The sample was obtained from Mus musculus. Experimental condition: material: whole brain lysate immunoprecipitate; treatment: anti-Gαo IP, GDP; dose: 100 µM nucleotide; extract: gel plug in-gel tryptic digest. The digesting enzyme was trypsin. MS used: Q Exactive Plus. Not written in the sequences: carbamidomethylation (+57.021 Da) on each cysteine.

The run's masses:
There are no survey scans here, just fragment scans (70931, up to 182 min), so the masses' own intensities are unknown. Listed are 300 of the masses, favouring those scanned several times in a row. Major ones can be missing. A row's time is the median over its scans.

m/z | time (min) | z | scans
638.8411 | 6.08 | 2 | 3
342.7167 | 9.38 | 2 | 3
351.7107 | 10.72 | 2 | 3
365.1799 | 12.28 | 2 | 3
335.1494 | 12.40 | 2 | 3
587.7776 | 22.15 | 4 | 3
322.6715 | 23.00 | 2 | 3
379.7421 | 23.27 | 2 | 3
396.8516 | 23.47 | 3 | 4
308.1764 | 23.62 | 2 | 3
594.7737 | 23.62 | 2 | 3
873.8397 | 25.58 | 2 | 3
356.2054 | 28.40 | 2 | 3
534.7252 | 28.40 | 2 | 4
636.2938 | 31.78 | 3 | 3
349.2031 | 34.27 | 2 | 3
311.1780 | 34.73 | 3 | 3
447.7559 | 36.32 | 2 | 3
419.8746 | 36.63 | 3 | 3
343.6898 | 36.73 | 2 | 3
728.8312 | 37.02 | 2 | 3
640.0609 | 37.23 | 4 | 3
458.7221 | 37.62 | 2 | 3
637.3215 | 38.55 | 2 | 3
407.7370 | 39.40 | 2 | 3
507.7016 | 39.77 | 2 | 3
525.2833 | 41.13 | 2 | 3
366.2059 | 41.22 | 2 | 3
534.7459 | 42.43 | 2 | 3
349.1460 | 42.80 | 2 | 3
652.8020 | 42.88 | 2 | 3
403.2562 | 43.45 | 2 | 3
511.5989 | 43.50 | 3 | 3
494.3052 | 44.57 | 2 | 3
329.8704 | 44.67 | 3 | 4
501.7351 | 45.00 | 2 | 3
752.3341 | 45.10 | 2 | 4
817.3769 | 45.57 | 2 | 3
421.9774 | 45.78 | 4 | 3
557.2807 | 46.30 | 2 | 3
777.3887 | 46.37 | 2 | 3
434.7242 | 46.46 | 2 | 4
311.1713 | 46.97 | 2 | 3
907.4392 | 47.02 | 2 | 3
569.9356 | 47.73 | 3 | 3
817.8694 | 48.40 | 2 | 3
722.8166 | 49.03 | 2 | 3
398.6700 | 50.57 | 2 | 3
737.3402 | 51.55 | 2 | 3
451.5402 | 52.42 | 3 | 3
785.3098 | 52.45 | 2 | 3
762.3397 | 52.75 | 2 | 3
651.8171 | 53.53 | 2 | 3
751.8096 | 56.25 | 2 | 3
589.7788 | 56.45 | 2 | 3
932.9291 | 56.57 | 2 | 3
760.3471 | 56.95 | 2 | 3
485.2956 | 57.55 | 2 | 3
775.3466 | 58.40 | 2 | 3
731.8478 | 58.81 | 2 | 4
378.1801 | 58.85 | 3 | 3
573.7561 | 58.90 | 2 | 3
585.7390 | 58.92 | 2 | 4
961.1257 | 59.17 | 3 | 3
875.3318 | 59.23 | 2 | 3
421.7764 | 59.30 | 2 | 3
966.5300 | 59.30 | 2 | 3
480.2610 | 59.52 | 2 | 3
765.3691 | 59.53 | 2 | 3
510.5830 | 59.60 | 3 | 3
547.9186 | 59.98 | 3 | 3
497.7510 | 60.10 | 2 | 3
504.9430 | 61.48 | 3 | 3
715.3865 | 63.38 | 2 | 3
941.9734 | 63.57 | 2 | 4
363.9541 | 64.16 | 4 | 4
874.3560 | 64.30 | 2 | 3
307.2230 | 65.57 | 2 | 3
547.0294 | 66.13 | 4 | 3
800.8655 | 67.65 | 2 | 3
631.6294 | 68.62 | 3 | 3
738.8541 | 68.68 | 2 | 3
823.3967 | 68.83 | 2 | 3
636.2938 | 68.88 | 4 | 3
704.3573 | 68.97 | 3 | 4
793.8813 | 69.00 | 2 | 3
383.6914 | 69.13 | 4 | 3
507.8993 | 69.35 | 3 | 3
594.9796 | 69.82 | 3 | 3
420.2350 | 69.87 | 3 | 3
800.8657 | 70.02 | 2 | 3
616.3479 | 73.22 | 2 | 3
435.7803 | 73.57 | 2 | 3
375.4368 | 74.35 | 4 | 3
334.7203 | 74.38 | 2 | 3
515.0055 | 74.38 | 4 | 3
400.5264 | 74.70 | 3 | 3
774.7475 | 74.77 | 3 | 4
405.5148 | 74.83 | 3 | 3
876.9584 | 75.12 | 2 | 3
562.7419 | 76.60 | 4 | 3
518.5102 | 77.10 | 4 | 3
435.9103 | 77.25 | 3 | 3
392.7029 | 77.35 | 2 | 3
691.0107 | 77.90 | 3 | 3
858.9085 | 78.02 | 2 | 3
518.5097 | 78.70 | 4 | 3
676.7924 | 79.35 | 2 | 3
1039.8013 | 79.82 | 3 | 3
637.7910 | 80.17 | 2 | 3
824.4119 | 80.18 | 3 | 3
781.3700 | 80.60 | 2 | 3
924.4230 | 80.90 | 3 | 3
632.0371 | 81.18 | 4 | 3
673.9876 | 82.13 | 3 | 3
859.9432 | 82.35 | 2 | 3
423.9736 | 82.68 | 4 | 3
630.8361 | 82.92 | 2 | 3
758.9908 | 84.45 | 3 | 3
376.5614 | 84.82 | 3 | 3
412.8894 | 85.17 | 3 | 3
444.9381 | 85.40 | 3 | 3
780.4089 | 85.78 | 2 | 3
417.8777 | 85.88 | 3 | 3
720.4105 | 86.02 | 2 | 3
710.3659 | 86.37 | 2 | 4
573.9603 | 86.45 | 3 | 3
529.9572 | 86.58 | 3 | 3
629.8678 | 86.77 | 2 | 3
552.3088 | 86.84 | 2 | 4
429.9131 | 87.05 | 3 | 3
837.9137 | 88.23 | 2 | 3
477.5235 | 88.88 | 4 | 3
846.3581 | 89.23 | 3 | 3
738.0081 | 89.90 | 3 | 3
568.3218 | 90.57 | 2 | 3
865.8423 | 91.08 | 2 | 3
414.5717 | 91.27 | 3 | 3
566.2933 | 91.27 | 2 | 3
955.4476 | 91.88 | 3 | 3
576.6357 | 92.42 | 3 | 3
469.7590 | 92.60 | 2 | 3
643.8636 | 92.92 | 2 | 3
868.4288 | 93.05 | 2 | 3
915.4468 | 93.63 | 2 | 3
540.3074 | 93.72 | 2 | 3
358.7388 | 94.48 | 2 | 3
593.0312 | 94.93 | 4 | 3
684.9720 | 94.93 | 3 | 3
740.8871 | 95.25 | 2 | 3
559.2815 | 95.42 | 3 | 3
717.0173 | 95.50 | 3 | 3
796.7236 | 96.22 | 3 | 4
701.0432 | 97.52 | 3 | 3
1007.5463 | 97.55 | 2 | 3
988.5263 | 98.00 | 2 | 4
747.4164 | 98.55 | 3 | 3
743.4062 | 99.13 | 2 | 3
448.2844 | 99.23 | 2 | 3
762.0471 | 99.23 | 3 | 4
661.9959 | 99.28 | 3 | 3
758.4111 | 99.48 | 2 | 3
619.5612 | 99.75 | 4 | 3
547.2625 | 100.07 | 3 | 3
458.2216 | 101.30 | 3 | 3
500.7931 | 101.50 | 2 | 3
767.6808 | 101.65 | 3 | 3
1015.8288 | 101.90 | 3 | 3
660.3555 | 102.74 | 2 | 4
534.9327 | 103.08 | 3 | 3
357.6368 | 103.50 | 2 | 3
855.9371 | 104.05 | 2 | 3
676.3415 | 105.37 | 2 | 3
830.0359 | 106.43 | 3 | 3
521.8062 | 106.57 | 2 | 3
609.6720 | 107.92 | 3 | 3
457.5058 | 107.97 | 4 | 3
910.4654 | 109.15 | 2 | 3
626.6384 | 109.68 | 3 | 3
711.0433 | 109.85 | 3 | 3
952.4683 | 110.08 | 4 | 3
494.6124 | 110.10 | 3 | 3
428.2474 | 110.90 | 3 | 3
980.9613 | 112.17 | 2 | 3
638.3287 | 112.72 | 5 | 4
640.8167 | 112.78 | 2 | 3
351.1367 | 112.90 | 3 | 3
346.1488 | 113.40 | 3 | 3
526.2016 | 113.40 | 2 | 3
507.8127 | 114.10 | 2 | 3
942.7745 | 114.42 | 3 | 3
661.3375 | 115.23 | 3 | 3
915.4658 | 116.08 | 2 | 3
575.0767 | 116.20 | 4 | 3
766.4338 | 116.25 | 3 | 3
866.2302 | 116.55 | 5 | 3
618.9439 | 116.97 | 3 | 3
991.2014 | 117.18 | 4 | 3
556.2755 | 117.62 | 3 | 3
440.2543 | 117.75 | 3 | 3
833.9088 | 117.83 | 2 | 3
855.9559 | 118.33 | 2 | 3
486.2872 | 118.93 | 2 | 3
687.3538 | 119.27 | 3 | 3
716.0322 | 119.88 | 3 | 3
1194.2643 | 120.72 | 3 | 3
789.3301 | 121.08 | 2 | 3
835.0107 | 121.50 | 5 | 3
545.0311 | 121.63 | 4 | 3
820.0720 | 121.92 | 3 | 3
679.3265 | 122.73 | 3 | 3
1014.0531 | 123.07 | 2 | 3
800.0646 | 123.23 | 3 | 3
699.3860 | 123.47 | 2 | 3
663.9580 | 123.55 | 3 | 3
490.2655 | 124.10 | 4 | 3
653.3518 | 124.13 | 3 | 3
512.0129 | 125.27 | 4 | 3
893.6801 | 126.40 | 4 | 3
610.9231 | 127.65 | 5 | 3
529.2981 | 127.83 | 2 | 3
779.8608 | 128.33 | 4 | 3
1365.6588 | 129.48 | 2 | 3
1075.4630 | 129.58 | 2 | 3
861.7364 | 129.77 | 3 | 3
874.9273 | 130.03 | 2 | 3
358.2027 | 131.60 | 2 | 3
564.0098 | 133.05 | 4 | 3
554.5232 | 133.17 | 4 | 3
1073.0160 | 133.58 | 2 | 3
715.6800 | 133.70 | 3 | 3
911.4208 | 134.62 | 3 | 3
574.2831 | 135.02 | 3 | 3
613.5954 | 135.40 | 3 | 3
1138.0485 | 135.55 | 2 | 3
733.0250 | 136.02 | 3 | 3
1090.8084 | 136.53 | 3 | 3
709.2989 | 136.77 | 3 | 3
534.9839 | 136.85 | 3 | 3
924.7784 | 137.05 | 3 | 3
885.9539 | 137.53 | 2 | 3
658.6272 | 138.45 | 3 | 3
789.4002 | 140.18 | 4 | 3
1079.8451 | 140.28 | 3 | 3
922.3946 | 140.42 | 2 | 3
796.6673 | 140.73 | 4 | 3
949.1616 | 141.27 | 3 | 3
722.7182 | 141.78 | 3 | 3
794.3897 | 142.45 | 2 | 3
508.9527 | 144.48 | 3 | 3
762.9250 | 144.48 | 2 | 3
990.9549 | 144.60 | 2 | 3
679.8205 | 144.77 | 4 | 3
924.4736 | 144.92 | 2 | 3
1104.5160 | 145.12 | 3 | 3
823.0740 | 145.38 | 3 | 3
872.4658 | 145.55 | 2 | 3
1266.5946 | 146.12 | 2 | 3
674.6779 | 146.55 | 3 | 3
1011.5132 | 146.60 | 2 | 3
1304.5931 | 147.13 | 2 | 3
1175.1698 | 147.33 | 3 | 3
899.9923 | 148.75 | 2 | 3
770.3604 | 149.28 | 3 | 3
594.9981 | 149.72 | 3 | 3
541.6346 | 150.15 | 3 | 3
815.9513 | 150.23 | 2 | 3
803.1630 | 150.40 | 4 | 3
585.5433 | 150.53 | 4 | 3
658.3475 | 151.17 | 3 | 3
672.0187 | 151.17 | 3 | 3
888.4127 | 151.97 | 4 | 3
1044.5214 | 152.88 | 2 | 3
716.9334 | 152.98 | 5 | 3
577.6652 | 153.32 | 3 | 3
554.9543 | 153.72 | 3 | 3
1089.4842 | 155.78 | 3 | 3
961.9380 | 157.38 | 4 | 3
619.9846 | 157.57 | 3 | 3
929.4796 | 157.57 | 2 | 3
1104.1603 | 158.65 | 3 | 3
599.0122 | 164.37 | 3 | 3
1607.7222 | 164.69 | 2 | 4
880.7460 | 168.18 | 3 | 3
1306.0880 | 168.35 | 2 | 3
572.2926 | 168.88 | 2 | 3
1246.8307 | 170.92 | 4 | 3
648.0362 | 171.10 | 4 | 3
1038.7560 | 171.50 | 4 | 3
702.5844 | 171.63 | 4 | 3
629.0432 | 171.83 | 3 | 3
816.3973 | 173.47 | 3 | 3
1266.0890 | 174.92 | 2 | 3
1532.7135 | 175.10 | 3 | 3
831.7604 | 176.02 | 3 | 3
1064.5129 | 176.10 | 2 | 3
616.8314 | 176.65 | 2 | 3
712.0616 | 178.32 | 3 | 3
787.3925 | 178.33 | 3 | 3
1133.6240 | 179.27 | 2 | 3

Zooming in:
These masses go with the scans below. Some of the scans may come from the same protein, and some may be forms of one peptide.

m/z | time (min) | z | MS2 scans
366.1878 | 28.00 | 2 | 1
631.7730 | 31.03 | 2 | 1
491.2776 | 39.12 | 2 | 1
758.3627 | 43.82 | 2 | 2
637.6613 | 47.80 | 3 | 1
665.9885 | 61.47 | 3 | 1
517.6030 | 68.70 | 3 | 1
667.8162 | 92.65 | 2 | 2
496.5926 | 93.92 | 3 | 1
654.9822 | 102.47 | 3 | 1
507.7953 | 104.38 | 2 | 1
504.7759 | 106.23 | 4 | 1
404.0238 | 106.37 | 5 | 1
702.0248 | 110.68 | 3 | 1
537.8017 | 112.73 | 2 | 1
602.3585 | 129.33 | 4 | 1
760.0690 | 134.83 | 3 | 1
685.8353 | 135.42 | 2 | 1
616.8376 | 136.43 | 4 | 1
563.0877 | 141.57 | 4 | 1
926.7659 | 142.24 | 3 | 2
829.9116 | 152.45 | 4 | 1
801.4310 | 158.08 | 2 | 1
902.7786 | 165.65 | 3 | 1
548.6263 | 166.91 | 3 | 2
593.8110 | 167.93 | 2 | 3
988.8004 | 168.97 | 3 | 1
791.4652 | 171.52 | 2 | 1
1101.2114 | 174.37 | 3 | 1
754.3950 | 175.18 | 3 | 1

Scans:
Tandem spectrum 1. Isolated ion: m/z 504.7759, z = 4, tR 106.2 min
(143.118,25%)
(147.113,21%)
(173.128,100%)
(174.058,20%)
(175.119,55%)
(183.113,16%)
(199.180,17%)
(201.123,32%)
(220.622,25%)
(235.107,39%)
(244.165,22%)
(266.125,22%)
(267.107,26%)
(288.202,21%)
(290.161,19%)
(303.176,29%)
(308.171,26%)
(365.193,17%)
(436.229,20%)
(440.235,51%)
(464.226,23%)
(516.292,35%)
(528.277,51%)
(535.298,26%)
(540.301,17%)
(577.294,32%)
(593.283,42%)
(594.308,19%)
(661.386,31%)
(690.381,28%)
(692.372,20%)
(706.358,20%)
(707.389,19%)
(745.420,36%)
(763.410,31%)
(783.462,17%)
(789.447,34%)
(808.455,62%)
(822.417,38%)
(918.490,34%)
Fragment annotation: {"y1 +R": 175.119, "y2 +Q": 303.176, "y3 +H": 440.235, "y3 2+": 220.622, "y4 +H": 577.294, "y5 +L": 690.381, "y6 +V": 789.447, "y7 +E": 918.490, "y8 2+ +H": 528.277, "b3 +AVH": 308.171, "b4 +Q": 436.229, "b5 +V": 535.298, "b7 +LD": 763.410, "b3-H2O": 290.161, "a2": 143.118, "int. HQ": 266.125, "int. HE": 267.107, "int. VHQ": 365.193}
Rank 1: AVHQVLDVVHEVLHHQR
Chance of being right: 99%
Lower-ranked matches: none found
From: Kalirin (Kalrn, A2CG49)

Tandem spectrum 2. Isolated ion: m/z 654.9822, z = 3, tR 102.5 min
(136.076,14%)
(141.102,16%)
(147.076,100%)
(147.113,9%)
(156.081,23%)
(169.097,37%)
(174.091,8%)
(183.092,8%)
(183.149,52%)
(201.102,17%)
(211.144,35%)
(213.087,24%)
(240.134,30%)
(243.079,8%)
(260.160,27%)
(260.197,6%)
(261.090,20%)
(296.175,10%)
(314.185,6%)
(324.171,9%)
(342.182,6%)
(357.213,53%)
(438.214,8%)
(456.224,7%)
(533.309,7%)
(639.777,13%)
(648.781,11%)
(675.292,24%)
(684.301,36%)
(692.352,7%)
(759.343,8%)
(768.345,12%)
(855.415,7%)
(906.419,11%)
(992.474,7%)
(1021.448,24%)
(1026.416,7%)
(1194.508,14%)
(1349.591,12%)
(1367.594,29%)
Fragment annotation: {"y1 +Q": 147.076, "y2 +L": 260.160, "y3 +P": 357.213, "b2 +[+42.0106]-WL": 342.182, "b3 +N": 456.224, "b5 +VH": 692.352, "b6 +Y": 855.415, "b7 +H": 992.474, "b10 2+ +CSG": 648.781, "b11 +A": 1367.594, "b11 2+": 684.301, "b13 2+ +PA": 768.345, "b2-H2O": 324.171, "b3-H2O": 438.214, "b10-H2O 2+": 639.777, "b11-H2O": 1349.591, "b11-H2O 2+": 675.292, "b13-H2O 2+": 759.343, "a1": 201.102, "a2": 314.185, "int. AP-CO": 141.102, "int. AP": 169.097, "int. PL-CO": 183.149, "int. PL": 211.144, "int. APA": 240.134, "Imm-Y": 136.076}
Rank 1: [+42.0106]-WLNVHYHCSGAPAAPLQ
Chance of being right: 90%
Lower-ranked matches: none found
From: Calcium/calmodulin-dependent protein kinase type II subunit gamma (Camk2g, Q923T9)

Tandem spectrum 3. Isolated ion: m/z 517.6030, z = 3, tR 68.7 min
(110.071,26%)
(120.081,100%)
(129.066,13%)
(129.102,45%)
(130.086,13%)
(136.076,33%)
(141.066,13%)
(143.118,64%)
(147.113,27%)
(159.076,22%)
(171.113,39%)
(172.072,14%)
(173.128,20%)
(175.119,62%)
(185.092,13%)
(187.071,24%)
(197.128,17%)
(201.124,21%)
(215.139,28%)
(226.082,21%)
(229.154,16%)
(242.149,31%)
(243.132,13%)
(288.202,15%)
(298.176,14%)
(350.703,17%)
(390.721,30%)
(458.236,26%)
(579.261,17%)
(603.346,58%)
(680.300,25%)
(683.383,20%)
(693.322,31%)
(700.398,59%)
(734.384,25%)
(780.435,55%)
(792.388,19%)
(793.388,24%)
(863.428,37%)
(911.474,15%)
Fragment annotation: {"y1 +R": 175.119, "y4 +PAD": 458.236, "y6 +PK": 683.383, "y7 +P": 780.435, "y7 2+": 390.721, "y8 +M": 911.474, "b2-H2O": 226.082}
Rank 1: ENPSLVMPPKPADR
Chance of being right: 90%
Lower-ranked matches: none found
From: Protein flightless-1 homolog (Flii, Q9JJ28)

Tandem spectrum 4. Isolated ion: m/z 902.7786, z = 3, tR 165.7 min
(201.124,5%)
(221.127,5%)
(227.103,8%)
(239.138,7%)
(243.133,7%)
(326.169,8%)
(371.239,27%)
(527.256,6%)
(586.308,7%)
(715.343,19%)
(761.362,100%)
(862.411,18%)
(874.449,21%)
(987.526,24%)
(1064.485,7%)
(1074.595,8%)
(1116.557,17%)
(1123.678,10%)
Fragment annotation: {"y6": 761.362, "y7 +I": 874.449, "y8 +L": 987.526, "y9 +E": 1116.557, "b5": 586.308, "b6 +E": 715.343, "b7 +F": 862.411, "b9 +MA": 1064.485, "b2-H2O": 239.138, "b3-H2O": 326.169, "int. SL": 201.124, "int. PE": 227.103, "int. LE": 243.133}
Rank 1: [+42.0106]-LTSLEEFMAANNNLELIPESLCR
Chance of being right: 40%
Lower-ranked matches: none found
From: Protein flightless-1 homolog (Flii, Q9JJ28), if the peptide is right

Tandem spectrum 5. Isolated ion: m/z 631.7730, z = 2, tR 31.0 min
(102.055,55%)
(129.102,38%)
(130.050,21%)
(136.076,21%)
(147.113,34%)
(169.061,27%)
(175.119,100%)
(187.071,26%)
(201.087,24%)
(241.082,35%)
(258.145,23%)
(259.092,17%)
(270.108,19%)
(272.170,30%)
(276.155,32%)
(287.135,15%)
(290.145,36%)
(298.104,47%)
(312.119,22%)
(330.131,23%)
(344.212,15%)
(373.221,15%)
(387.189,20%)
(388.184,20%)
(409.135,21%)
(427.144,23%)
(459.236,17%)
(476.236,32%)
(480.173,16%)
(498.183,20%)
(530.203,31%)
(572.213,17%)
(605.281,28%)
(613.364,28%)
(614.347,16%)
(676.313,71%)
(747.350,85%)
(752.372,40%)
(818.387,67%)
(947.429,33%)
Fragment annotation: {"y1 +K": 147.113, "y2 +E": 276.155, "y4 +AE": 476.236, "y5 +E": 605.281, "y6 +A": 676.313, "y7 +A": 747.350, "y8 +A": 818.387, "y9 +E": 947.429, "b2 +EG": 187.071, "y1-H2O": 129.102, "y2-H2O": 258.145, "y3-H2O": 387.189, "b2-H2O": 169.061, "b3-H2O": 298.104, "b4-H2O": 427.144, "b5-H2O": 498.183, "a1": 102.055, "int. EA": 201.087, "int. EE-H2O": 241.082, "int. EE": 259.092, "int. EEA-H2O": 312.119, "int. EEA": 330.131}
Rank 1: EGEEAAAEAEEK
Chance of being right: 99%
Lower-ranked matches: none found
From: Protein flightless-1 homolog (Flii, Q9JJ28)

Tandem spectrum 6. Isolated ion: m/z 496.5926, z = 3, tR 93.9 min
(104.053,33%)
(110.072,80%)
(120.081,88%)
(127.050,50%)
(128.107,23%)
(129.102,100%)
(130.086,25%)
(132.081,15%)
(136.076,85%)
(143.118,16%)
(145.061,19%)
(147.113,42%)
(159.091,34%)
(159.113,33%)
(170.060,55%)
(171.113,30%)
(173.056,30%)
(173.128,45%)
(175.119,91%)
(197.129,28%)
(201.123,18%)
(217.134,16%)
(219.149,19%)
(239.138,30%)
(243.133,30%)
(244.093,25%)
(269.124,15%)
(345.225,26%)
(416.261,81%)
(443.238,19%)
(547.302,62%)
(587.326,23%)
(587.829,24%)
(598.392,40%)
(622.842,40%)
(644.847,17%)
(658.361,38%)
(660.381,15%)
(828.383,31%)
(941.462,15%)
Fragment annotation: {"y1 +R": 175.119, "y3 +AV": 345.225, "y4 +A": 416.261, "y5 +M": 547.302, "y6 +L": 660.381, "y10 2+": 587.326, "y11 2+ +A": 622.842, "y12 2+ +A": 658.361, "b2 +GD": 173.056, "b3 +A": 244.093, "b8": 828.383, "b9 +L": 941.462, "a2": 145.061, "Imm-M": 104.053, "y10 2+ isotope": 587.829}
Rank 1: GDAAVREELMAAVR
Chance of being right: 99%
Lower-ranked matches: none found
From: 26S proteasome non-ATPase regulatory subunit 6 (Psmd6, Q99JI4)

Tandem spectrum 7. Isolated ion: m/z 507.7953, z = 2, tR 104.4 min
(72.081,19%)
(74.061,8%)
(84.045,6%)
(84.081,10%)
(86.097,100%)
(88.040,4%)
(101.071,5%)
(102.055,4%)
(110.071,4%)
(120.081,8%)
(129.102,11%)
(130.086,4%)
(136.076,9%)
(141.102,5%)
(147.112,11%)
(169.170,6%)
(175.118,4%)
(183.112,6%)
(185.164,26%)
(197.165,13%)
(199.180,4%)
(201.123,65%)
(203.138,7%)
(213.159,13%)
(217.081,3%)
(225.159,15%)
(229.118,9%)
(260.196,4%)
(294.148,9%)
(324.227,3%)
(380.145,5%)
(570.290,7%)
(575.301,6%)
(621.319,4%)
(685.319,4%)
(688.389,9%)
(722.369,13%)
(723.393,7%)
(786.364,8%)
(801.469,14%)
Fragment annotation: no ion series assigned
Rank 1: unidentified

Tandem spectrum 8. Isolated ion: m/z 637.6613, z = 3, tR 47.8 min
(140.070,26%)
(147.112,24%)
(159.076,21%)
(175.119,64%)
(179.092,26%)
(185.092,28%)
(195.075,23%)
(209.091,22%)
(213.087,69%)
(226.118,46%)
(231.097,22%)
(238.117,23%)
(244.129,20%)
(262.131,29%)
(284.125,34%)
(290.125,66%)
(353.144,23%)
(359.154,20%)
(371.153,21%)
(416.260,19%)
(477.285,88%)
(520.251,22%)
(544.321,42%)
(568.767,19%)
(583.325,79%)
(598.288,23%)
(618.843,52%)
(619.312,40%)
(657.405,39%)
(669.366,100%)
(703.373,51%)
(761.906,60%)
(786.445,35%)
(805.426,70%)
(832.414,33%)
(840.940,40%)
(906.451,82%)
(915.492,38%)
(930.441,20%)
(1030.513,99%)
Fragment annotation: {"y1 +R": 175.119, "y9 2+": 477.285, "y11 2+ +PD": 583.325, "y12 2+ +A": 618.843, "y13 2+ +T": 669.366, "y15 2+ +GQ": 761.906, "y16 2+ +S": 805.426, "y17 2+ +A": 840.940, "b2 +ET": 231.097, "b2-H2O": 213.087, "b3-H2O": 284.125, "b4-H2O": 371.153, "int. AS": 159.076}
Rank 1: ETASGQTAPDVGQAAPVRR
Chance of being right: 90%
Lower-ranked matches: none found
From: Microtubule-associated tumor suppressor candidate 2 homolog (Mtus2, Q3UHD3)

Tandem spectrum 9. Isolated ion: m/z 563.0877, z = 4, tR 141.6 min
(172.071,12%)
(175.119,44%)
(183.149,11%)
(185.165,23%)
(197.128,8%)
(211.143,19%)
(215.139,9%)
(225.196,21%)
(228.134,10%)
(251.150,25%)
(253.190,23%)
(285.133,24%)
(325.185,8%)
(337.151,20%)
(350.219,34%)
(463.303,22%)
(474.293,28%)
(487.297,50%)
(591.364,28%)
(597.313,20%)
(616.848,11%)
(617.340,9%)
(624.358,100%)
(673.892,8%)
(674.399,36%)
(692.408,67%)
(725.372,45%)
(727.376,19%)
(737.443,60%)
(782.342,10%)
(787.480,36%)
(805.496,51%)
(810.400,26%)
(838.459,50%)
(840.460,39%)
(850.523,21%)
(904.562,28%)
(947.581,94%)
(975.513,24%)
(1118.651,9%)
Fragment annotation: {"y1 +R": 175.119, "y4 +AQL": 487.297, "y5 +H": 624.358, "y6 +L": 737.443, "y7 +L": 850.523, "y8 +P": 947.581, "y8 2+": 474.293, "y10 +GN": 1118.651, "y11 2+ +N": 616.848, "b3 +LVH": 350.219, "b4 +L": 463.303, "b5 +Q": 591.364, "b6 +T": 692.408, "b7 +L": 805.496, "b8 +V": 904.562, "b6-H2O": 674.399, "b7-H2O": 787.480, "a2": 185.165, "int. NG": 172.071, "int. PL-CO": 183.149, "int. TL-H2O": 197.128, "int. PL": 211.143, "int. TL": 215.139, "int. LN": 228.134, "int. HL": 251.150, "int. NPL": 325.185}
Rank 1: LVHLQTLVLNGNPLLHAQLR
Chance of being right: 99%
Lower-ranked matches: none found
From: Protein flightless-1 homolog (Flii, Q9JJ28)

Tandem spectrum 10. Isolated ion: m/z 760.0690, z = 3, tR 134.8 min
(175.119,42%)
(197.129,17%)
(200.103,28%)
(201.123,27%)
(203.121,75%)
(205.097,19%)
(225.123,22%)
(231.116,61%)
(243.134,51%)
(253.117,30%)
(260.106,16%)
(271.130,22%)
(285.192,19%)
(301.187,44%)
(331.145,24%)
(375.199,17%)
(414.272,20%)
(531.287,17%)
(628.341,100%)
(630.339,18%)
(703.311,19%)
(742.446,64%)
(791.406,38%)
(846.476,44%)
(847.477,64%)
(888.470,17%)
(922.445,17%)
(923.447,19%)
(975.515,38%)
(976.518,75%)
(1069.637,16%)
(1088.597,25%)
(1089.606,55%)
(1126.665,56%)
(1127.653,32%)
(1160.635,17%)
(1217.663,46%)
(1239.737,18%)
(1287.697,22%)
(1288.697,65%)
Fragment annotation: {"y7": 742.446, "y10 +AQK": 1069.637, "y11 +G": 1126.665, "y12 +L": 1239.737}
Rank 1: AAFGMETSMLLGAQKPLSQAVK
Chance of being right: 60%
Lower-ranked matches: none found
From: Cholesterol 24-hydroxylase (Cyp46a1, Q9WVK8), if the peptide is right

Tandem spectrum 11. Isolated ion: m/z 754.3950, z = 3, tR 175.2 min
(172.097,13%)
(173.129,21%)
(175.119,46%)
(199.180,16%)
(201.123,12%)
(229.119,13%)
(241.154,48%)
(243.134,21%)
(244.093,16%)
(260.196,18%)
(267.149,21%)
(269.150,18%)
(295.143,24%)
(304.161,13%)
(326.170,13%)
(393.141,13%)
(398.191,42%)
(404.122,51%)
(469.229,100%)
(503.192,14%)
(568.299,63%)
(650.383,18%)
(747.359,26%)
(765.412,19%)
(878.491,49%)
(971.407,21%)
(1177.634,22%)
Fragment annotation: {"y2 +IK": 260.196, "y5 +NYL": 650.383, "y6 +D": 765.412, "y7 +L": 878.491, "b2 +[+26.0157]-EL": 269.150, "b3 +E": 398.191, "b4 +A": 469.229, "b5 +V": 568.299, "b8 +CQD": 971.407, "a2": 241.154, "int. LS-CO": 173.129, "int. LS": 201.123, "int. LD": 229.119, "int. LE": 243.134, "int. QD": 244.093, "int. DNY": 393.141, "int. CQD": 404.122, "int. VCQD": 503.192}
Rank 1: [+26.0157]-ELEAVCQDVLSLLDNYLIK
Chance of being right: 90%
Lower-ranked matches: none found
From: 14-3-3 protein gamma (Ywhag, P61982)

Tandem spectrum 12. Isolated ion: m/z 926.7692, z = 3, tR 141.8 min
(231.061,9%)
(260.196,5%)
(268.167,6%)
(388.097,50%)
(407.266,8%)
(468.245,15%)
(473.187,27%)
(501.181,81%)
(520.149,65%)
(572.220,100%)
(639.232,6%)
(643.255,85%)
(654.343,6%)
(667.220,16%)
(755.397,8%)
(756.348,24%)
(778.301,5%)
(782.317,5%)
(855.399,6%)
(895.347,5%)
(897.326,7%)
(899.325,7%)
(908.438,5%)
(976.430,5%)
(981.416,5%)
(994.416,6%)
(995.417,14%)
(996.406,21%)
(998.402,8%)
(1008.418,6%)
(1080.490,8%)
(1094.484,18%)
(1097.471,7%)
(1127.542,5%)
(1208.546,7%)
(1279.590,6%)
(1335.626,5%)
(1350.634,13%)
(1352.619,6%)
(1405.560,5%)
Fragment annotation: no ion series assigned
Rank 1: none found

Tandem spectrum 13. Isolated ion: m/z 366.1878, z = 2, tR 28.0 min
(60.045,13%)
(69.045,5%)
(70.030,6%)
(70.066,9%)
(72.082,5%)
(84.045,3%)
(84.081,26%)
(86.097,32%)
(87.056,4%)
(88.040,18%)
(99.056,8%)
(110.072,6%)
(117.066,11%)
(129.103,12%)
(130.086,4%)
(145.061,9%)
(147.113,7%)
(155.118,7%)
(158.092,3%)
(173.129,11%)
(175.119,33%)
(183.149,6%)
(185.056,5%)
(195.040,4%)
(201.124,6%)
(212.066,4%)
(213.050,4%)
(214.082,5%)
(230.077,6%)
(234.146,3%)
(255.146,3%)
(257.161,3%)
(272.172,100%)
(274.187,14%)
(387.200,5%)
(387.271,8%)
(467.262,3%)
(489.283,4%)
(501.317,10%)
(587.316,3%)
Fragment annotation: {"y1 +R": 175.119, "y2 +P": 272.172, "y3 +D": 387.200, "y5 +SL": 587.316, "b2 +GS": 145.061, "y1-NH3": 158.092, "y2-NH3": 255.146, "b3-H2O": 214.082, "a2": 117.066, "int. SL-CO": 173.129, "int. SL": 201.124, "Imm-S": 60.045, "Imm-P": 70.066, "Imm-L/I": 86.097, "Imm-D": 88.040}
Rank 1: GSSLDPR
Chance of being right: 90%
Lower-ranked matches: none found
From: Protein flightless-1 homolog (Flii, Q9JJ28)

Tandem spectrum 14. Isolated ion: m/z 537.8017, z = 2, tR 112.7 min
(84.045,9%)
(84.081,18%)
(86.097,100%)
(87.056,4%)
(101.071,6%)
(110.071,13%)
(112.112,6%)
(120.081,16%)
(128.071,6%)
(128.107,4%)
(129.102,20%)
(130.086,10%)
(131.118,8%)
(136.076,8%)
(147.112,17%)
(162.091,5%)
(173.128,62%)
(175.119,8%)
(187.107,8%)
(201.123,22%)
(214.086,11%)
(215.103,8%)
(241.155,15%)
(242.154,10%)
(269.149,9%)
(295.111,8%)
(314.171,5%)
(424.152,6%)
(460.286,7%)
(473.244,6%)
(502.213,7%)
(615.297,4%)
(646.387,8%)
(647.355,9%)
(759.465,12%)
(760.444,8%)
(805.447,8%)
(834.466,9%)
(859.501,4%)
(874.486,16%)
Fragment annotation: {"y1 +K": 147.112, "y6": 647.355, "y7 +L": 760.444, "y8 +V": 859.501, "b2 +VD": 215.103, "b3 +V": 314.171, "y1-H2O": 129.102, "y1-NH3": 130.086, "a2": 187.107, "Imm-K-NH3": 84.081, "Imm-L/I": 86.097}
Rank 1: VDVLCGIGIK at M+1
Chance of being right: 55%
Lower-ranked matches: none found
From: HECT-type E3 ubiquitin transferase (Herc1, E9PZP8), if the peptide is right

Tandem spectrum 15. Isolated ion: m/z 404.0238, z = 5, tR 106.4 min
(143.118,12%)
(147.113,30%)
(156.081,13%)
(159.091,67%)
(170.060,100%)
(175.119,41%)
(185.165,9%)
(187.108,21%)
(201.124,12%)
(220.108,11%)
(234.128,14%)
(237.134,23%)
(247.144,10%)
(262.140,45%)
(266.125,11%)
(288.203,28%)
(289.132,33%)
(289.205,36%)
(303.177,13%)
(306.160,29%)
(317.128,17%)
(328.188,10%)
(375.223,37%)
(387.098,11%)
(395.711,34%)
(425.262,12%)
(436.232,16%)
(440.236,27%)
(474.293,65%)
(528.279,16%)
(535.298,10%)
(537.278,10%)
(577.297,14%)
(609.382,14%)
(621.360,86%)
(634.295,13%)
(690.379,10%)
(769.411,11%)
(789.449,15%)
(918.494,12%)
The same neutral mass as scan 1, in a different charge state and at about the same time. The peaks in common include scan 1's y1, y2, y3, y4, y5, y6, y7 and y8 2+.
Fragment annotation: {"y1 +R": 175.119, "y2 +Q": 303.177, "y3 +H": 440.236, "y4 +H": 577.297, "y5 +L": 690.379, "y6 +V": 789.449, "y7 +E": 918.494, "y8 2+ +H": 528.279, "b4": 436.232, "b5 +V": 535.298, "a2": 143.118}
Rank 1: AVHQVLDVVHEVLHHQR
Chance of being right: 99%
Lower-ranked matches: none found
From: Kalirin (Kalrn, A2CG49)

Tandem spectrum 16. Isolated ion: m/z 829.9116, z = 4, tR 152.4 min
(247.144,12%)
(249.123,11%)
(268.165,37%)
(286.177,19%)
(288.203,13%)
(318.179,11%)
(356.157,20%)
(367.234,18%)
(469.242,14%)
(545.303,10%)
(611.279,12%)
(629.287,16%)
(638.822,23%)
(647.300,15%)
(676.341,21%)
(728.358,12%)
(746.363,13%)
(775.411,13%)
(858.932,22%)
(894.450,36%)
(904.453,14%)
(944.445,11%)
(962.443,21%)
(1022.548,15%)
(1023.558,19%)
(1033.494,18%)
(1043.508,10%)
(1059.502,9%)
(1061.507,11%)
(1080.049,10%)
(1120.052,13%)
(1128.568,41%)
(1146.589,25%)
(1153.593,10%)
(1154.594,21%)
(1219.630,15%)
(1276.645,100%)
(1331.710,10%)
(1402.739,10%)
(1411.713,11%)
Fragment annotation: {"y2 +LR": 288.203, "y4 +QE": 545.303, "y5 +M": 676.341, "y6 +V": 775.411, "y7 +E": 904.453, "y8 +E": 1033.494, "y9 +L": 1146.589, "y11 +GK": 1331.710, "y12 +A": 1402.739, "y16 2+": 858.932, "y17 2+ +A": 894.450, "y21 2+": 1080.049, "y22 2+ +P": 1128.568, "b8": 647.300, "b9 +V": 746.363, "b11 +TD": 962.443, "b12 +V": 1061.507, "y22-NH3 2+": 1120.052, "b8-H2O": 629.287, "b9-H2O": 728.358, "b11-H2O": 944.445, "b12-H2O": 1043.508, "int. PSGN": 356.157, "int. PSGNL": 469.242}
Rank 1: SGASTATAVTDVPSGNLAGAGEAGKLEEVMQELR
Chance of being right: 90%
Lower-ranked matches: none found
From: Coronin-1B (Coro1b, Q9WUM3)

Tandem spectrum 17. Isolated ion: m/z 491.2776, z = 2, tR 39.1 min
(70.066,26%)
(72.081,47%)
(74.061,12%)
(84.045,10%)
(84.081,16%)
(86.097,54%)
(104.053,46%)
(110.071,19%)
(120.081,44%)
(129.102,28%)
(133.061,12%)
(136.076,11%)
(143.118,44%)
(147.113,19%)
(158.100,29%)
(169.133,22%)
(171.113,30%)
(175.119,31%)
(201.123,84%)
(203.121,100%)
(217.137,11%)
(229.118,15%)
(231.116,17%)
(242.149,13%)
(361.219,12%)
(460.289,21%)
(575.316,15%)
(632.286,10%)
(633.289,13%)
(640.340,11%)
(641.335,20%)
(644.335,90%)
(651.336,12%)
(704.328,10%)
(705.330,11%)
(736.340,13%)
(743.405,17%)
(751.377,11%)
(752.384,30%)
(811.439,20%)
Fragment annotation: {"y1 +R": 175.119, "y5": 641.335, "y7 +AV": 811.439, "b2 +AV": 171.113, "b3 +A": 242.149, "a2": 143.118, "Imm-V": 72.081, "Imm-E-H2O": 84.045, "Imm-L/I": 86.097, "Imm-H": 110.071}
Rank 1: AVAVESIHR
Chance of being right: 95%
Lower-ranked matches: none found
From: Protein MON2 homolog (Mon2, Q80TL7)

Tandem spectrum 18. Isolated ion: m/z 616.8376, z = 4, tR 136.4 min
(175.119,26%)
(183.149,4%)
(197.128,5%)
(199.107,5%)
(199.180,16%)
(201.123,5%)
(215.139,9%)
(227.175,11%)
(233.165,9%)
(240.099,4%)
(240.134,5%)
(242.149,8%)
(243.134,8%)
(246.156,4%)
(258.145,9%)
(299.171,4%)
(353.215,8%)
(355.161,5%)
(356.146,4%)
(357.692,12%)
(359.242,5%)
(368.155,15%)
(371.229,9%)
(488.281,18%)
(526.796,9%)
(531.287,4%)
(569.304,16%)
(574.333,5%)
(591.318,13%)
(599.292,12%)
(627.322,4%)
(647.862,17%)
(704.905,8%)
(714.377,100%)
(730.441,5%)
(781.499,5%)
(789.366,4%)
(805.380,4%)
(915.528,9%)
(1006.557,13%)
Fragment annotation: {"y1 +R": 175.119, "y2 +A": 246.156, "y3 +I": 359.242, "y4 +E": 488.281, "y6 +PE": 714.377, "y6 2+": 357.692, "b5": 574.333, "b8 +LVE": 915.528, "b9 2+ +H": 526.796, "b10 2+ +E": 591.318, "b11 2+ +L": 647.862, "int. TP": 199.107, "int. LL-CO": 199.180, "int. EL-CO": 215.139, "int. LL": 227.175, "int. IQ": 242.149, "int. EL": 243.134, "int. GIQ": 299.171, "int. PEE": 356.146}
Rank 1: KGIQFLVEHELLQNTPEEIAR
Chance of being right: 99%
Lower-ranked matches: none found
From: Cytohesin-2 (Cyth2, P63034)

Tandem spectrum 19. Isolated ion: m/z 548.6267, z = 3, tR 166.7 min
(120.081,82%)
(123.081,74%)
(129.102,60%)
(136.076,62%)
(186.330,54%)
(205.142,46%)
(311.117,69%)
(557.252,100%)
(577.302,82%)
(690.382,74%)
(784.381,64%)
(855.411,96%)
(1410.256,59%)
Fragment annotation: {"y5": 577.302, "y6 +L": 690.382, "b2 +[+42.0106]-HM": 311.117, "b4 +VF": 557.252, "b7 +LGG": 784.381, "b8 +A": 855.411, "y1-H2O": 129.102, "Imm-F": 120.081}
Rank 1: [+42.0106]-HMVFLGGAVLADIMK
Chance of being right: 30%
Lower-ranked matches: none found
From: Actin-related protein 2 (Actr2, P61161), if the peptide is right

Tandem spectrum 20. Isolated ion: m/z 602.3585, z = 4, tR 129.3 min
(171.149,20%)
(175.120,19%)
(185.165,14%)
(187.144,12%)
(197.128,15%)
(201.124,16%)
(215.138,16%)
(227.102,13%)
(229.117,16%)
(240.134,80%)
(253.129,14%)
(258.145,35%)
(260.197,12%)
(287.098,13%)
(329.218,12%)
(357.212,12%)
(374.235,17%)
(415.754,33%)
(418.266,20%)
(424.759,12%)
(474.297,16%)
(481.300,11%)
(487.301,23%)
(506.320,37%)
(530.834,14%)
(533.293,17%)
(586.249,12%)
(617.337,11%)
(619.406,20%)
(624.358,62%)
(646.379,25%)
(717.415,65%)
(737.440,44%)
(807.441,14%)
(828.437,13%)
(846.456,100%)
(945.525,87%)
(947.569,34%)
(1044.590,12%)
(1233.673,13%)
Compared with scan 9, the neutral mass is about 157.08 Da heavier. Shared peaks include that scan's y1, y4, y5, y6, y8 and y8 2+.
Fragment annotation: {"y1 +R": 175.120, "y4 +AQL": 487.301, "y5 +H": 624.358, "y6 +L": 737.440, "y8 +PL": 947.569, "y8 2+": 474.297, "y11 +N[+0.9840]GN": 1233.673, "y11 2+": 617.337, "b4": 506.320, "b5 +L": 619.406, "b6 2+ +Q": 374.235, "b7 2+ +T": 424.759, "b8 2+ +L": 481.300, "b9 2+ +V": 530.834, "y9-NH3": 1044.590, "b7-H2O 2+": 415.754, "int. N[+0.9840]GN": 287.098}
Rank 1: RLVHLQTLVLN[+0.9840]GNPLLHAQLR
Chance of being right: 80%
Lower-ranked matches: RLVHLQTLVLNGN[+0.9840]PLLHAQLR (15%)
From: Protein flightless-1 homolog (Flii, Q9JJ28)

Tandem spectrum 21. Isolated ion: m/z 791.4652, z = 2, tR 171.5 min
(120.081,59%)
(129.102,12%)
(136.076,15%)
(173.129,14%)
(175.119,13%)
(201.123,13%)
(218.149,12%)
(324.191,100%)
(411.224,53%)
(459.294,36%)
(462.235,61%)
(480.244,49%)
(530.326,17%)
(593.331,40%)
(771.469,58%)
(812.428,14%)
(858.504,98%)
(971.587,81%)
Fragment annotation: {"y2 +AK": 218.149, "y5 +GAL": 459.294, "y6 +A": 530.326, "y9 +GAL": 771.469, "y10 +S": 858.504, "y11 +L": 971.587, "b3 +[-17.0265]-QVL": 324.191, "b4 +S": 411.224, "y1-H2O": 129.102, "y2-NH3": 201.123, "b5-H2O": 480.244, "b6-H2O": 593.331}
Rank 1: [-17.0265]-QVLSSLLSGALAGALAK
Chance of being right: 99%
Lower-ranked matches: none found
From: Mitochondrial coenzyme A transporter SLC25A42 (Slc25a42, Q8R0Y8)

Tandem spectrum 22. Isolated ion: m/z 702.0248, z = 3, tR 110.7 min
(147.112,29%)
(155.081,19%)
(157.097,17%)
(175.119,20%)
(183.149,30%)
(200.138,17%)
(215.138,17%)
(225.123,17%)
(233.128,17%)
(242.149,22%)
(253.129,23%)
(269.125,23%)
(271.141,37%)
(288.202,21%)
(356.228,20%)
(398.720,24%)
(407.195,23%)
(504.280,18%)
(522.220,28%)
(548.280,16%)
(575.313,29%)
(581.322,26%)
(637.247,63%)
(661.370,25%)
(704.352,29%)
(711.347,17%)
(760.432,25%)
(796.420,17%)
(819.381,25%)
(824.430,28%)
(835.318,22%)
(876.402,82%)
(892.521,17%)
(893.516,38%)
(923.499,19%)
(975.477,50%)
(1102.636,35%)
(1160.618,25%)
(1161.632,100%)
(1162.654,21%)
Fragment annotation: {"y1 +R": 175.119, "y2 +L": 288.202, "y4 +SE": 504.280, "y5 +A": 575.313, "y6 +E": 704.352, "y7 +D": 819.381, "y8 +G": 876.402, "y9 +V": 975.477, "b2 +VG": 157.097, "b3 +N": 271.141, "b3-H2O": 253.129}
Rank 1: VGNIEIKDLM[+15.9949]VGDEASELR
Chance of being right: 99%
Lower-ranked matches: none found
From: Actin-related protein 2 (Actr2, P61161)

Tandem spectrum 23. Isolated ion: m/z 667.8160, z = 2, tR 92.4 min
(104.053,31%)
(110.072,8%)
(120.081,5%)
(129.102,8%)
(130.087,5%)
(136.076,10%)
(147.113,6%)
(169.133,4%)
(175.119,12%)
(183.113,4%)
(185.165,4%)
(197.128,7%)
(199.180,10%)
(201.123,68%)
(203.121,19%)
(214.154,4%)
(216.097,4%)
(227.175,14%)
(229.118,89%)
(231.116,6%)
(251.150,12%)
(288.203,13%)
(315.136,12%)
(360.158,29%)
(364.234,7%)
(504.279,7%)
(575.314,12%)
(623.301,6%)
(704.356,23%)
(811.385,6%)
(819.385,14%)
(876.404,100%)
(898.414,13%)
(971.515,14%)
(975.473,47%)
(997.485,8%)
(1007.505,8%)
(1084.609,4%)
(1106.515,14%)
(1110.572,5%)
Against scan 22, this peptide measures about 769.44 Da lighter. Recurring here: that scan's y1, y2, y4, y5, y6, y7, y8 and y9.
Fragment annotation: {"y1 +R": 175.119, "y2 +L": 288.203, "y4 +SE": 504.279, "y5 +A": 575.314, "y6 +E": 704.356, "y7 +D": 819.385, "y8 +G": 876.404, "y9 +V": 975.473, "y10 +M": 1106.515, "b2 +DL": 229.118, "b3 +M": 360.158, "a2": 201.123, "int. MV-CO": 203.121, "int. MV": 231.116, "Imm-M": 104.053}
Rank 1: DLMVGDEASELR
Chance of being right: 99%
Lower-ranked matches: none found
From: Actin-related protein 2 (Actr2, P61161)

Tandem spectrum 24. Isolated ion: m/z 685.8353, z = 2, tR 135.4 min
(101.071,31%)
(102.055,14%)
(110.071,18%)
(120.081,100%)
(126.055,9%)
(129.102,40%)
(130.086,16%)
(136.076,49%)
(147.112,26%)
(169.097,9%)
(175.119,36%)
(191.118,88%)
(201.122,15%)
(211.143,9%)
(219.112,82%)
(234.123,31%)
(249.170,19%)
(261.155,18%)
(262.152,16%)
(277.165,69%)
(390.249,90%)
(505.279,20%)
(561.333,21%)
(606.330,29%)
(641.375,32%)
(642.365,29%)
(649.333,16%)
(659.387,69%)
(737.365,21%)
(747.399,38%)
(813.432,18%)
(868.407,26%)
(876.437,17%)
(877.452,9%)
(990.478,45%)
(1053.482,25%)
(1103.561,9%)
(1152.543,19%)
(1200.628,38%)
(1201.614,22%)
Fragment annotation: {"y1 +K": 147.112, "y2 +N": 261.155, "y4 +ML": 505.279, "y5 +T": 606.330, "y6 +M": 737.365, "y7 +M": 868.407, "y9 +GQ": 1053.482, "y10 +V": 1152.543, "b2 +AF": 219.112, "y1-H2O": 129.102, "y1-NH3": 130.086, "a2": 191.118, "Imm-Q": 101.071, "Imm-F": 120.081}
Rank 1: AFVGQMMTMLNK
Chance of being right: 99%
Lower-ranked matches: none found
From: Protein MON2 homolog (Mon2, Q80TL7)

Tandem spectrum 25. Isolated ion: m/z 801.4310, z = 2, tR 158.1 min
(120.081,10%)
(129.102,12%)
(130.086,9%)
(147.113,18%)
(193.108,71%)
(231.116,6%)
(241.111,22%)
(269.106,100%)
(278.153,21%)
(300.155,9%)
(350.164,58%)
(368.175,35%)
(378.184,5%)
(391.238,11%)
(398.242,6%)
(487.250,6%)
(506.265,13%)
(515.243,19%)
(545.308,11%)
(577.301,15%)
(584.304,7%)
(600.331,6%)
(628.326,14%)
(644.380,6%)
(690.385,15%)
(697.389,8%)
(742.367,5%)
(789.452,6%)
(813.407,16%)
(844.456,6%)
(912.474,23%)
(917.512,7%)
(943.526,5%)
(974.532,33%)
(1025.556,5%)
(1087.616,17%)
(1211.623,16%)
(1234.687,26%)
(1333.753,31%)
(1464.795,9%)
Fragment annotation: {"y1 +K": 147.113, "y2 +M": 278.153, "y3 +I": 391.238, "y4 +D": 506.265, "y5 +A": 577.301, "y6 +L": 690.385, "y7 +V": 789.452, "y9 +GA": 917.512, "y10 +G": 974.532, "y11 +L": 1087.616, "y12 +F": 1234.687, "y13 +V": 1333.753, "y14 +M": 1464.795, "b2 +HM": 269.106, "b3 +V": 368.175, "b4 +F": 515.243, "b5 +L": 628.326, "b7 +GG": 742.367, "b8 +A": 813.407, "b9 +V": 912.474, "b10 +L": 1025.556, "b12 +AD": 1211.623, "y1-H2O": 129.102, "y1-NH3": 130.086, "b3-H2O": 350.164, "a2": 241.111, "a4": 487.250, "a5": 600.331, "int. MV": 231.116, "int. LAD": 300.155, "int. MVF": 378.184, "Imm-F": 120.081}
Rank 1: HMVFLGGAVLADIMK
Chance of being right: 99%
Lower-ranked matches: none found
From: Actin-related protein 2 (Actr2, P61161)

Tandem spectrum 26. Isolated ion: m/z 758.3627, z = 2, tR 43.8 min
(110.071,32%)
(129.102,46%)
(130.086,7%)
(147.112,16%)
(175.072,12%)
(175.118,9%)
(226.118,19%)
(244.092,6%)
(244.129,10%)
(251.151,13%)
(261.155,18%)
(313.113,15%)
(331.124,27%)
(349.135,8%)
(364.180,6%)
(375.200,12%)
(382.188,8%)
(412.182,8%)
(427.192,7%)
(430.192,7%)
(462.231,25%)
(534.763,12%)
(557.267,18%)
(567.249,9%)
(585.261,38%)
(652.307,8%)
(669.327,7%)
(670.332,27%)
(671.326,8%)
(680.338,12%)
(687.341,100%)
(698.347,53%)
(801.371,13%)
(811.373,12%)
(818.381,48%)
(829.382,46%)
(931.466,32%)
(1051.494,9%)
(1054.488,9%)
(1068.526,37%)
Fragment annotation: {"y1 +K": 147.112, "y2 +N": 261.155, "y3 +N": 375.200, "y4 +S": 462.231, "y6 +PQ": 687.341, "y7 +M": 818.381, "y8 +L": 931.466, "y9 +H": 1068.526, "y9 2+": 534.763, "y12 2+ +SSV": 671.326, "b2 +SS": 175.072, "b4 +SS": 349.135, "b6 +VH": 585.261, "b7 +L": 698.347, "b8 +M": 829.382, "b10 +PQ": 1054.488, "y1-H2O": 129.102, "y1-NH3": 130.086, "y2-NH3": 244.129, "y6-H2O": 669.327, "y9-NH3": 1051.494, "b3-H2O": 244.092, "b4-H2O": 331.124, "b5-H2O": 430.192, "b6-H2O": 567.249, "b7-H2O": 680.338, "b8-H2O": 811.373, "a6": 557.267, "int. PQ": 226.118, "int. HL": 251.151, "int. HLM": 382.188, "int. PQSN": 427.192, "Imm-H": 110.071}
Rank 1: SSSSVHLMPQSNNK
Chance of being right: 99%
Lower-ranked matches: none found
From: Calcium/calmodulin-dependent protein kinase type II subunit gamma (Camk2g, Q923T9)

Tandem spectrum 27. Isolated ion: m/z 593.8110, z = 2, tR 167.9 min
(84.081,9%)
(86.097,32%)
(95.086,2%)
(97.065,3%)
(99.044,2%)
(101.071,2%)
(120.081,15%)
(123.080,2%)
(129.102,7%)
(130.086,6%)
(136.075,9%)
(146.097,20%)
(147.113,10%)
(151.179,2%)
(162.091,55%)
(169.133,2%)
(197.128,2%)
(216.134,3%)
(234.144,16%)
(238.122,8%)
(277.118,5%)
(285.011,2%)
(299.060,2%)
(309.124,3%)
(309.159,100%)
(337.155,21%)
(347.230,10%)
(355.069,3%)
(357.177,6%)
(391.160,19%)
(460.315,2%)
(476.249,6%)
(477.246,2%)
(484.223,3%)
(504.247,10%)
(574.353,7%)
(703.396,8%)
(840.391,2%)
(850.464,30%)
Fragment annotation: {"y1 +K": 147.113, "y2 +S": 234.144, "y3 +L": 347.230, "y4 +L": 460.315, "y5 +N": 574.353, "y6 +E": 703.396, "y7 +F": 850.464, "b2 +[+26.0157]-FY": 337.155, "b3 +F": 484.223, "b6 +ENL": 840.391, "y1-H2O": 129.102, "y1-NH3": 130.086, "y2-H2O": 216.134, "a1": 146.097, "a2": 309.159, "int. FE": 277.118, "int. ENL": 357.177, "int. FEN": 391.160, "int. FENL": 504.247, "Imm-K-NH3": 84.081, "Imm-L/I": 86.097, "Imm-F": 120.081, "Imm-Y": 136.075}
Rank 1: [+26.0157]-FYFENLLSK
Chance of being right: 85%
Lower-ranked matches: none found
From: Calcium/calmodulin-dependent protein kinase type II subunit gamma (Camk2g, Q923T9)

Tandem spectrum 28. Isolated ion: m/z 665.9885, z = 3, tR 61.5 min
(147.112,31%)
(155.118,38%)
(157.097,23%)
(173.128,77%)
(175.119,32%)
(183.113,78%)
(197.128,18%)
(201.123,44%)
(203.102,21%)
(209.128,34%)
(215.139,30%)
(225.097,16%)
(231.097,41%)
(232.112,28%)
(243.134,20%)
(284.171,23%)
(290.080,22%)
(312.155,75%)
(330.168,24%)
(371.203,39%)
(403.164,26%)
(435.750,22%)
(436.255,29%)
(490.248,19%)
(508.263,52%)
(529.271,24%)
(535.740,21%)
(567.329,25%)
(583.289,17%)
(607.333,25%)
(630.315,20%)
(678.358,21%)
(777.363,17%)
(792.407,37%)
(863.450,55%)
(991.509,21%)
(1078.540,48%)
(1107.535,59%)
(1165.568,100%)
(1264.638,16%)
Fragment annotation: {"y1 +K": 147.112, "y2 +H": 284.171, "y3 +S": 371.203, "y4 +H": 508.263, "y5 +V": 607.333, "y6 +A": 678.358, "y7 +N": 792.407, "y8 +A": 863.450, "y9 +Q": 991.509, "y10 +S": 1078.540, "y11 +S": 1165.568, "y11 2+": 583.289, "y12 +V": 1264.638, "y14 2+ +EC": 777.363, "b2 +VT": 201.123, "b3 +E": 330.168, "y4-H2O": 490.248, "b2-H2O": 183.113, "b3-H2O": 312.155, "a2": 173.128, "int. TE-CO": 203.102, "int. EL-CO": 215.139, "int. HS": 225.097, "int. TE": 231.097, "int. EL": 243.134, "int. EC": 290.080, "int. LEC": 403.164}
Rank 1: VTELECVSSQANAVHSHK
Chance of being right: 99%
Lower-ranked matches: none found
From: Homer protein homolog 1 (Homer1, Q9Z2Y3)

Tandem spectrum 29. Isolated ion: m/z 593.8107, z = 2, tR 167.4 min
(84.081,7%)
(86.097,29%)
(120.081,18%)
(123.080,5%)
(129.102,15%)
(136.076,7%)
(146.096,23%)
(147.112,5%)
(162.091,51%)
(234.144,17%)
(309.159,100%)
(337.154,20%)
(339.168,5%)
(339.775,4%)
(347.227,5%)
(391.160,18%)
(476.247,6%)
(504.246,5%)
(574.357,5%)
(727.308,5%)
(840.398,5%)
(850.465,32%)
Same precursor as scan 27. The peaks in common include that scan's b2, b6, y1, y2, y3, y5 and y7.
Fragment annotation: {"y1 +K": 147.112, "y2 +S": 234.144, "y3 +L": 347.227, "y5 +NL": 574.357, "y7 +FE": 850.465, "b2 +[+26.0157]-FY": 337.154, "b5 +FEN": 727.308, "b6 +L": 840.398, "y1-H2O": 129.102, "a1": 146.096, "a2": 309.159, "int. FEN": 391.160, "int. FENL": 504.246, "Imm-K-NH3": 84.081, "Imm-L/I": 86.097, "Imm-F": 120.081, "Imm-Y": 136.076}
Rank 1: [+26.0157]-FYFENLLSK
Chance of being right: 85%
Lower-ranked matches: none found
From: Calcium/calmodulin-dependent protein kinase type II subunit gamma (Camk2g, Q923T9)

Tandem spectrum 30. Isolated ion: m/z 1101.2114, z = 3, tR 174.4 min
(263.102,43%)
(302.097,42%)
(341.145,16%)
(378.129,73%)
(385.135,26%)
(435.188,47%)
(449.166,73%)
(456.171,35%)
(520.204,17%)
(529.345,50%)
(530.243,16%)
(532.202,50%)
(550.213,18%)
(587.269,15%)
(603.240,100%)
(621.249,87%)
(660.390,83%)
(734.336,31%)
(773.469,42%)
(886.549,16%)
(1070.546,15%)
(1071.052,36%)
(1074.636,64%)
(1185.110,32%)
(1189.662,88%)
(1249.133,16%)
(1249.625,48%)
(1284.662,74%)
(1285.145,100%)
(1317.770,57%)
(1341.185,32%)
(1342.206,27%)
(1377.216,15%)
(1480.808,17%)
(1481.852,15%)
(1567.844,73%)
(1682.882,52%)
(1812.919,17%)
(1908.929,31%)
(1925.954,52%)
Fragment annotation: {"y4": 529.345, "y5 +M": 660.390, "y6 +I": 773.469, "y7 +L": 886.549, "y9 +ST": 1074.636, "y10 +D": 1189.662, "y11 +K": 1317.770, "y12 +Y": 1480.808, "y13 +S": 1567.844, "y14 +D": 1682.882, "y16 +NE": 1925.954, "y18 2+ +TL": 1070.546, "y21 2+ +ELD": 1249.133, "y22 2+ +A": 1284.662, "y23 2+ +I": 1341.185, "b4": 435.188, "b5 +D": 550.213, "b6 +A": 621.249, "b7 +I": 734.336, "y16-NH3": 1908.929, "b5-H2O": 532.202, "b6-H2O": 603.240, "int. FD": 263.102, "int. DDA": 302.097, "int. FDD": 378.129, "int. AFDD": 449.166, "y18 2+ isotope": 1071.052}
Rank 1: TAFDDAIAELDTLNEDSYKDSTLIMQLLR
Chance of being right: 99%
Lower-ranked matches: none found
From: 14-3-3 protein gamma (Ywhag, P61982)

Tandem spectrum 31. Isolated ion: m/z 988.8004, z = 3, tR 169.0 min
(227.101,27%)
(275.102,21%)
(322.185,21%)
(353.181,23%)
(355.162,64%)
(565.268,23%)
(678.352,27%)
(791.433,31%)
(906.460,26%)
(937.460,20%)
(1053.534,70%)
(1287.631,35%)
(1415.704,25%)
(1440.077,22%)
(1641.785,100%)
Fragment annotation: {"y2 +FR": 322.185, "y4 +NE": 565.268, "y5 +L": 678.352, "y6 +I": 791.433, "y7 +D": 906.460, "y8 +F": 1053.534, "y10 +SF": 1287.631, "y11 +Q": 1415.704, "y13 +PE": 1641.785, "b2-H2O": 275.102, "int. PE": 227.101, "int. PEQ": 355.162}
Rank 1: EYGSTSSIDVQGVPEQSFFDILNEFR
Chance of being right: 90%
Lower-ranked matches: none found
From: Signal-induced proliferation-associated 1-like protein 3 (Sipa1l3, G3X9J0)

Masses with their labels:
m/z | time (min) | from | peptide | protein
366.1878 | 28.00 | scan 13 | GSSLDPR | Flii
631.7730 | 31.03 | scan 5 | EGEEAAAEAEEK | Flii
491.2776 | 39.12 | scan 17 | AVAVESIHR | Mon2
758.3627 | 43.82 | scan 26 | SSSSVHLMPQSNNK | Camk2g
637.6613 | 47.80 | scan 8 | ETASGQTAPDVGQAAPVRR | Mtus2
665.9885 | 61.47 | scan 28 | VTELECVSSQANAVHSHK | Homer1
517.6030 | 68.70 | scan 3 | ENPSLVMPPKPADR | Flii
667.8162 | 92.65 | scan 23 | DLMVGDEASELR | Actr2
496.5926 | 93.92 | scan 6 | GDAAVREELMAAVR | Psmd6
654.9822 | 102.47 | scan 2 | [+42.0106]-WLNVHYHCSGAPAAPLQ | Camk2g
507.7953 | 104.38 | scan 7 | unlabelled | -
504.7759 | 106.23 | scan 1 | AVHQVLDVVHEVLHHQR | Kalrn
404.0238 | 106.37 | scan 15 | AVHQVLDVVHEVLHHQR | Kalrn
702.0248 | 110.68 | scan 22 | VGNIEIKDLM[+15.9949]VGDEASELR | Actr2
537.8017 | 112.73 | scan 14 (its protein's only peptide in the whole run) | VDVLCGIGIK at M+1 (uncertain) | Herc1, if the peptide is right (rests on one peptide)
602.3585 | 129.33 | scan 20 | RLVHLQTLVLN[+0.9840]GNPLLHAQLR (site uncertain) | Flii
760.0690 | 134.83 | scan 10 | AAFGMETSMLLGAQKPLSQAVK (uncertain) | Cyp46a1, if the peptide is right
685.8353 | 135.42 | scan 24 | AFVGQMMTMLNK | Mon2
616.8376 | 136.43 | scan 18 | KGIQFLVEHELLQNTPEEIAR | Cyth2
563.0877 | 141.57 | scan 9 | LVHLQTLVLNGNPLLHAQLR | Flii
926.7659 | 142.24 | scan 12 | unlabelled | -
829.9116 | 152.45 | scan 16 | SGASTATAVTDVPSGNLAGAGEAGKLEEVMQELR | Coro1b
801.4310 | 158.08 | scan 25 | HMVFLGGAVLADIMK | Actr2
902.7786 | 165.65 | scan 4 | [+42.0106]-LTSLEEFMAANNNLELIPESLCR (only a guess) | Flii, if the peptide is right
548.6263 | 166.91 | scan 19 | [+42.0106]-HMVFLGGAVLADIMK (only a guess) | Actr2, if the peptide is right
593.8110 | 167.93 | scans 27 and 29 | [+26.0157]-FYFENLLSK | Camk2g
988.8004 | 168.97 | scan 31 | EYGSTSSIDVQGVPEQSFFDILNEFR | Sipa1l3
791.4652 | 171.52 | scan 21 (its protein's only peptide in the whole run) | [-17.0265]-QVLSSLLSGALAGALAK | Slc25a42 (rests on one peptide)
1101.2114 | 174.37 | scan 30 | TAFDDAIAELDTLNEDSYKDSTLIMQLLR | Ywhag
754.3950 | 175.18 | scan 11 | [+26.0157]-ELEAVCQDVLSLLDNYLIK | Ywhag

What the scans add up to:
- Scans 2, 26, 27 and 29: 3 peptides of Calcium/calmodulin-dependent protein kinase type II subunit gamma (Camk2g, Q923T9). These scans cover residues 334-347, 448-456 and 513-529 of its 529 residues.
- Scans 3, 5, 9, 13 and 20: 5 peptides of Protein flightless-1 homolog (Flii, Q9JJ28). These scans cover residues 172-192, 372-385, 639-645 and 965-976 of its 1271 residues. Scan 4 may belong here too.
- Scans 11 and 30: 2 peptides of 14-3-3 protein gamma (Ywhag, P61982). These scans cover residues 92-110 and 199-227 of its 247 residues.
- Scans 17 and 24: 2 peptides of Protein MON2 homolog (Mon2, Q80TL7). These scans cover residues 352-360 and 1542-1553 of its 1715 residues.
- Scans 22, 23 and 25: 3 peptides of Actin-related protein 2 (Actr2, P61161). These scans cover residues 47-65 and 352-366 of its 394 residues. Scan 19 may belong here too.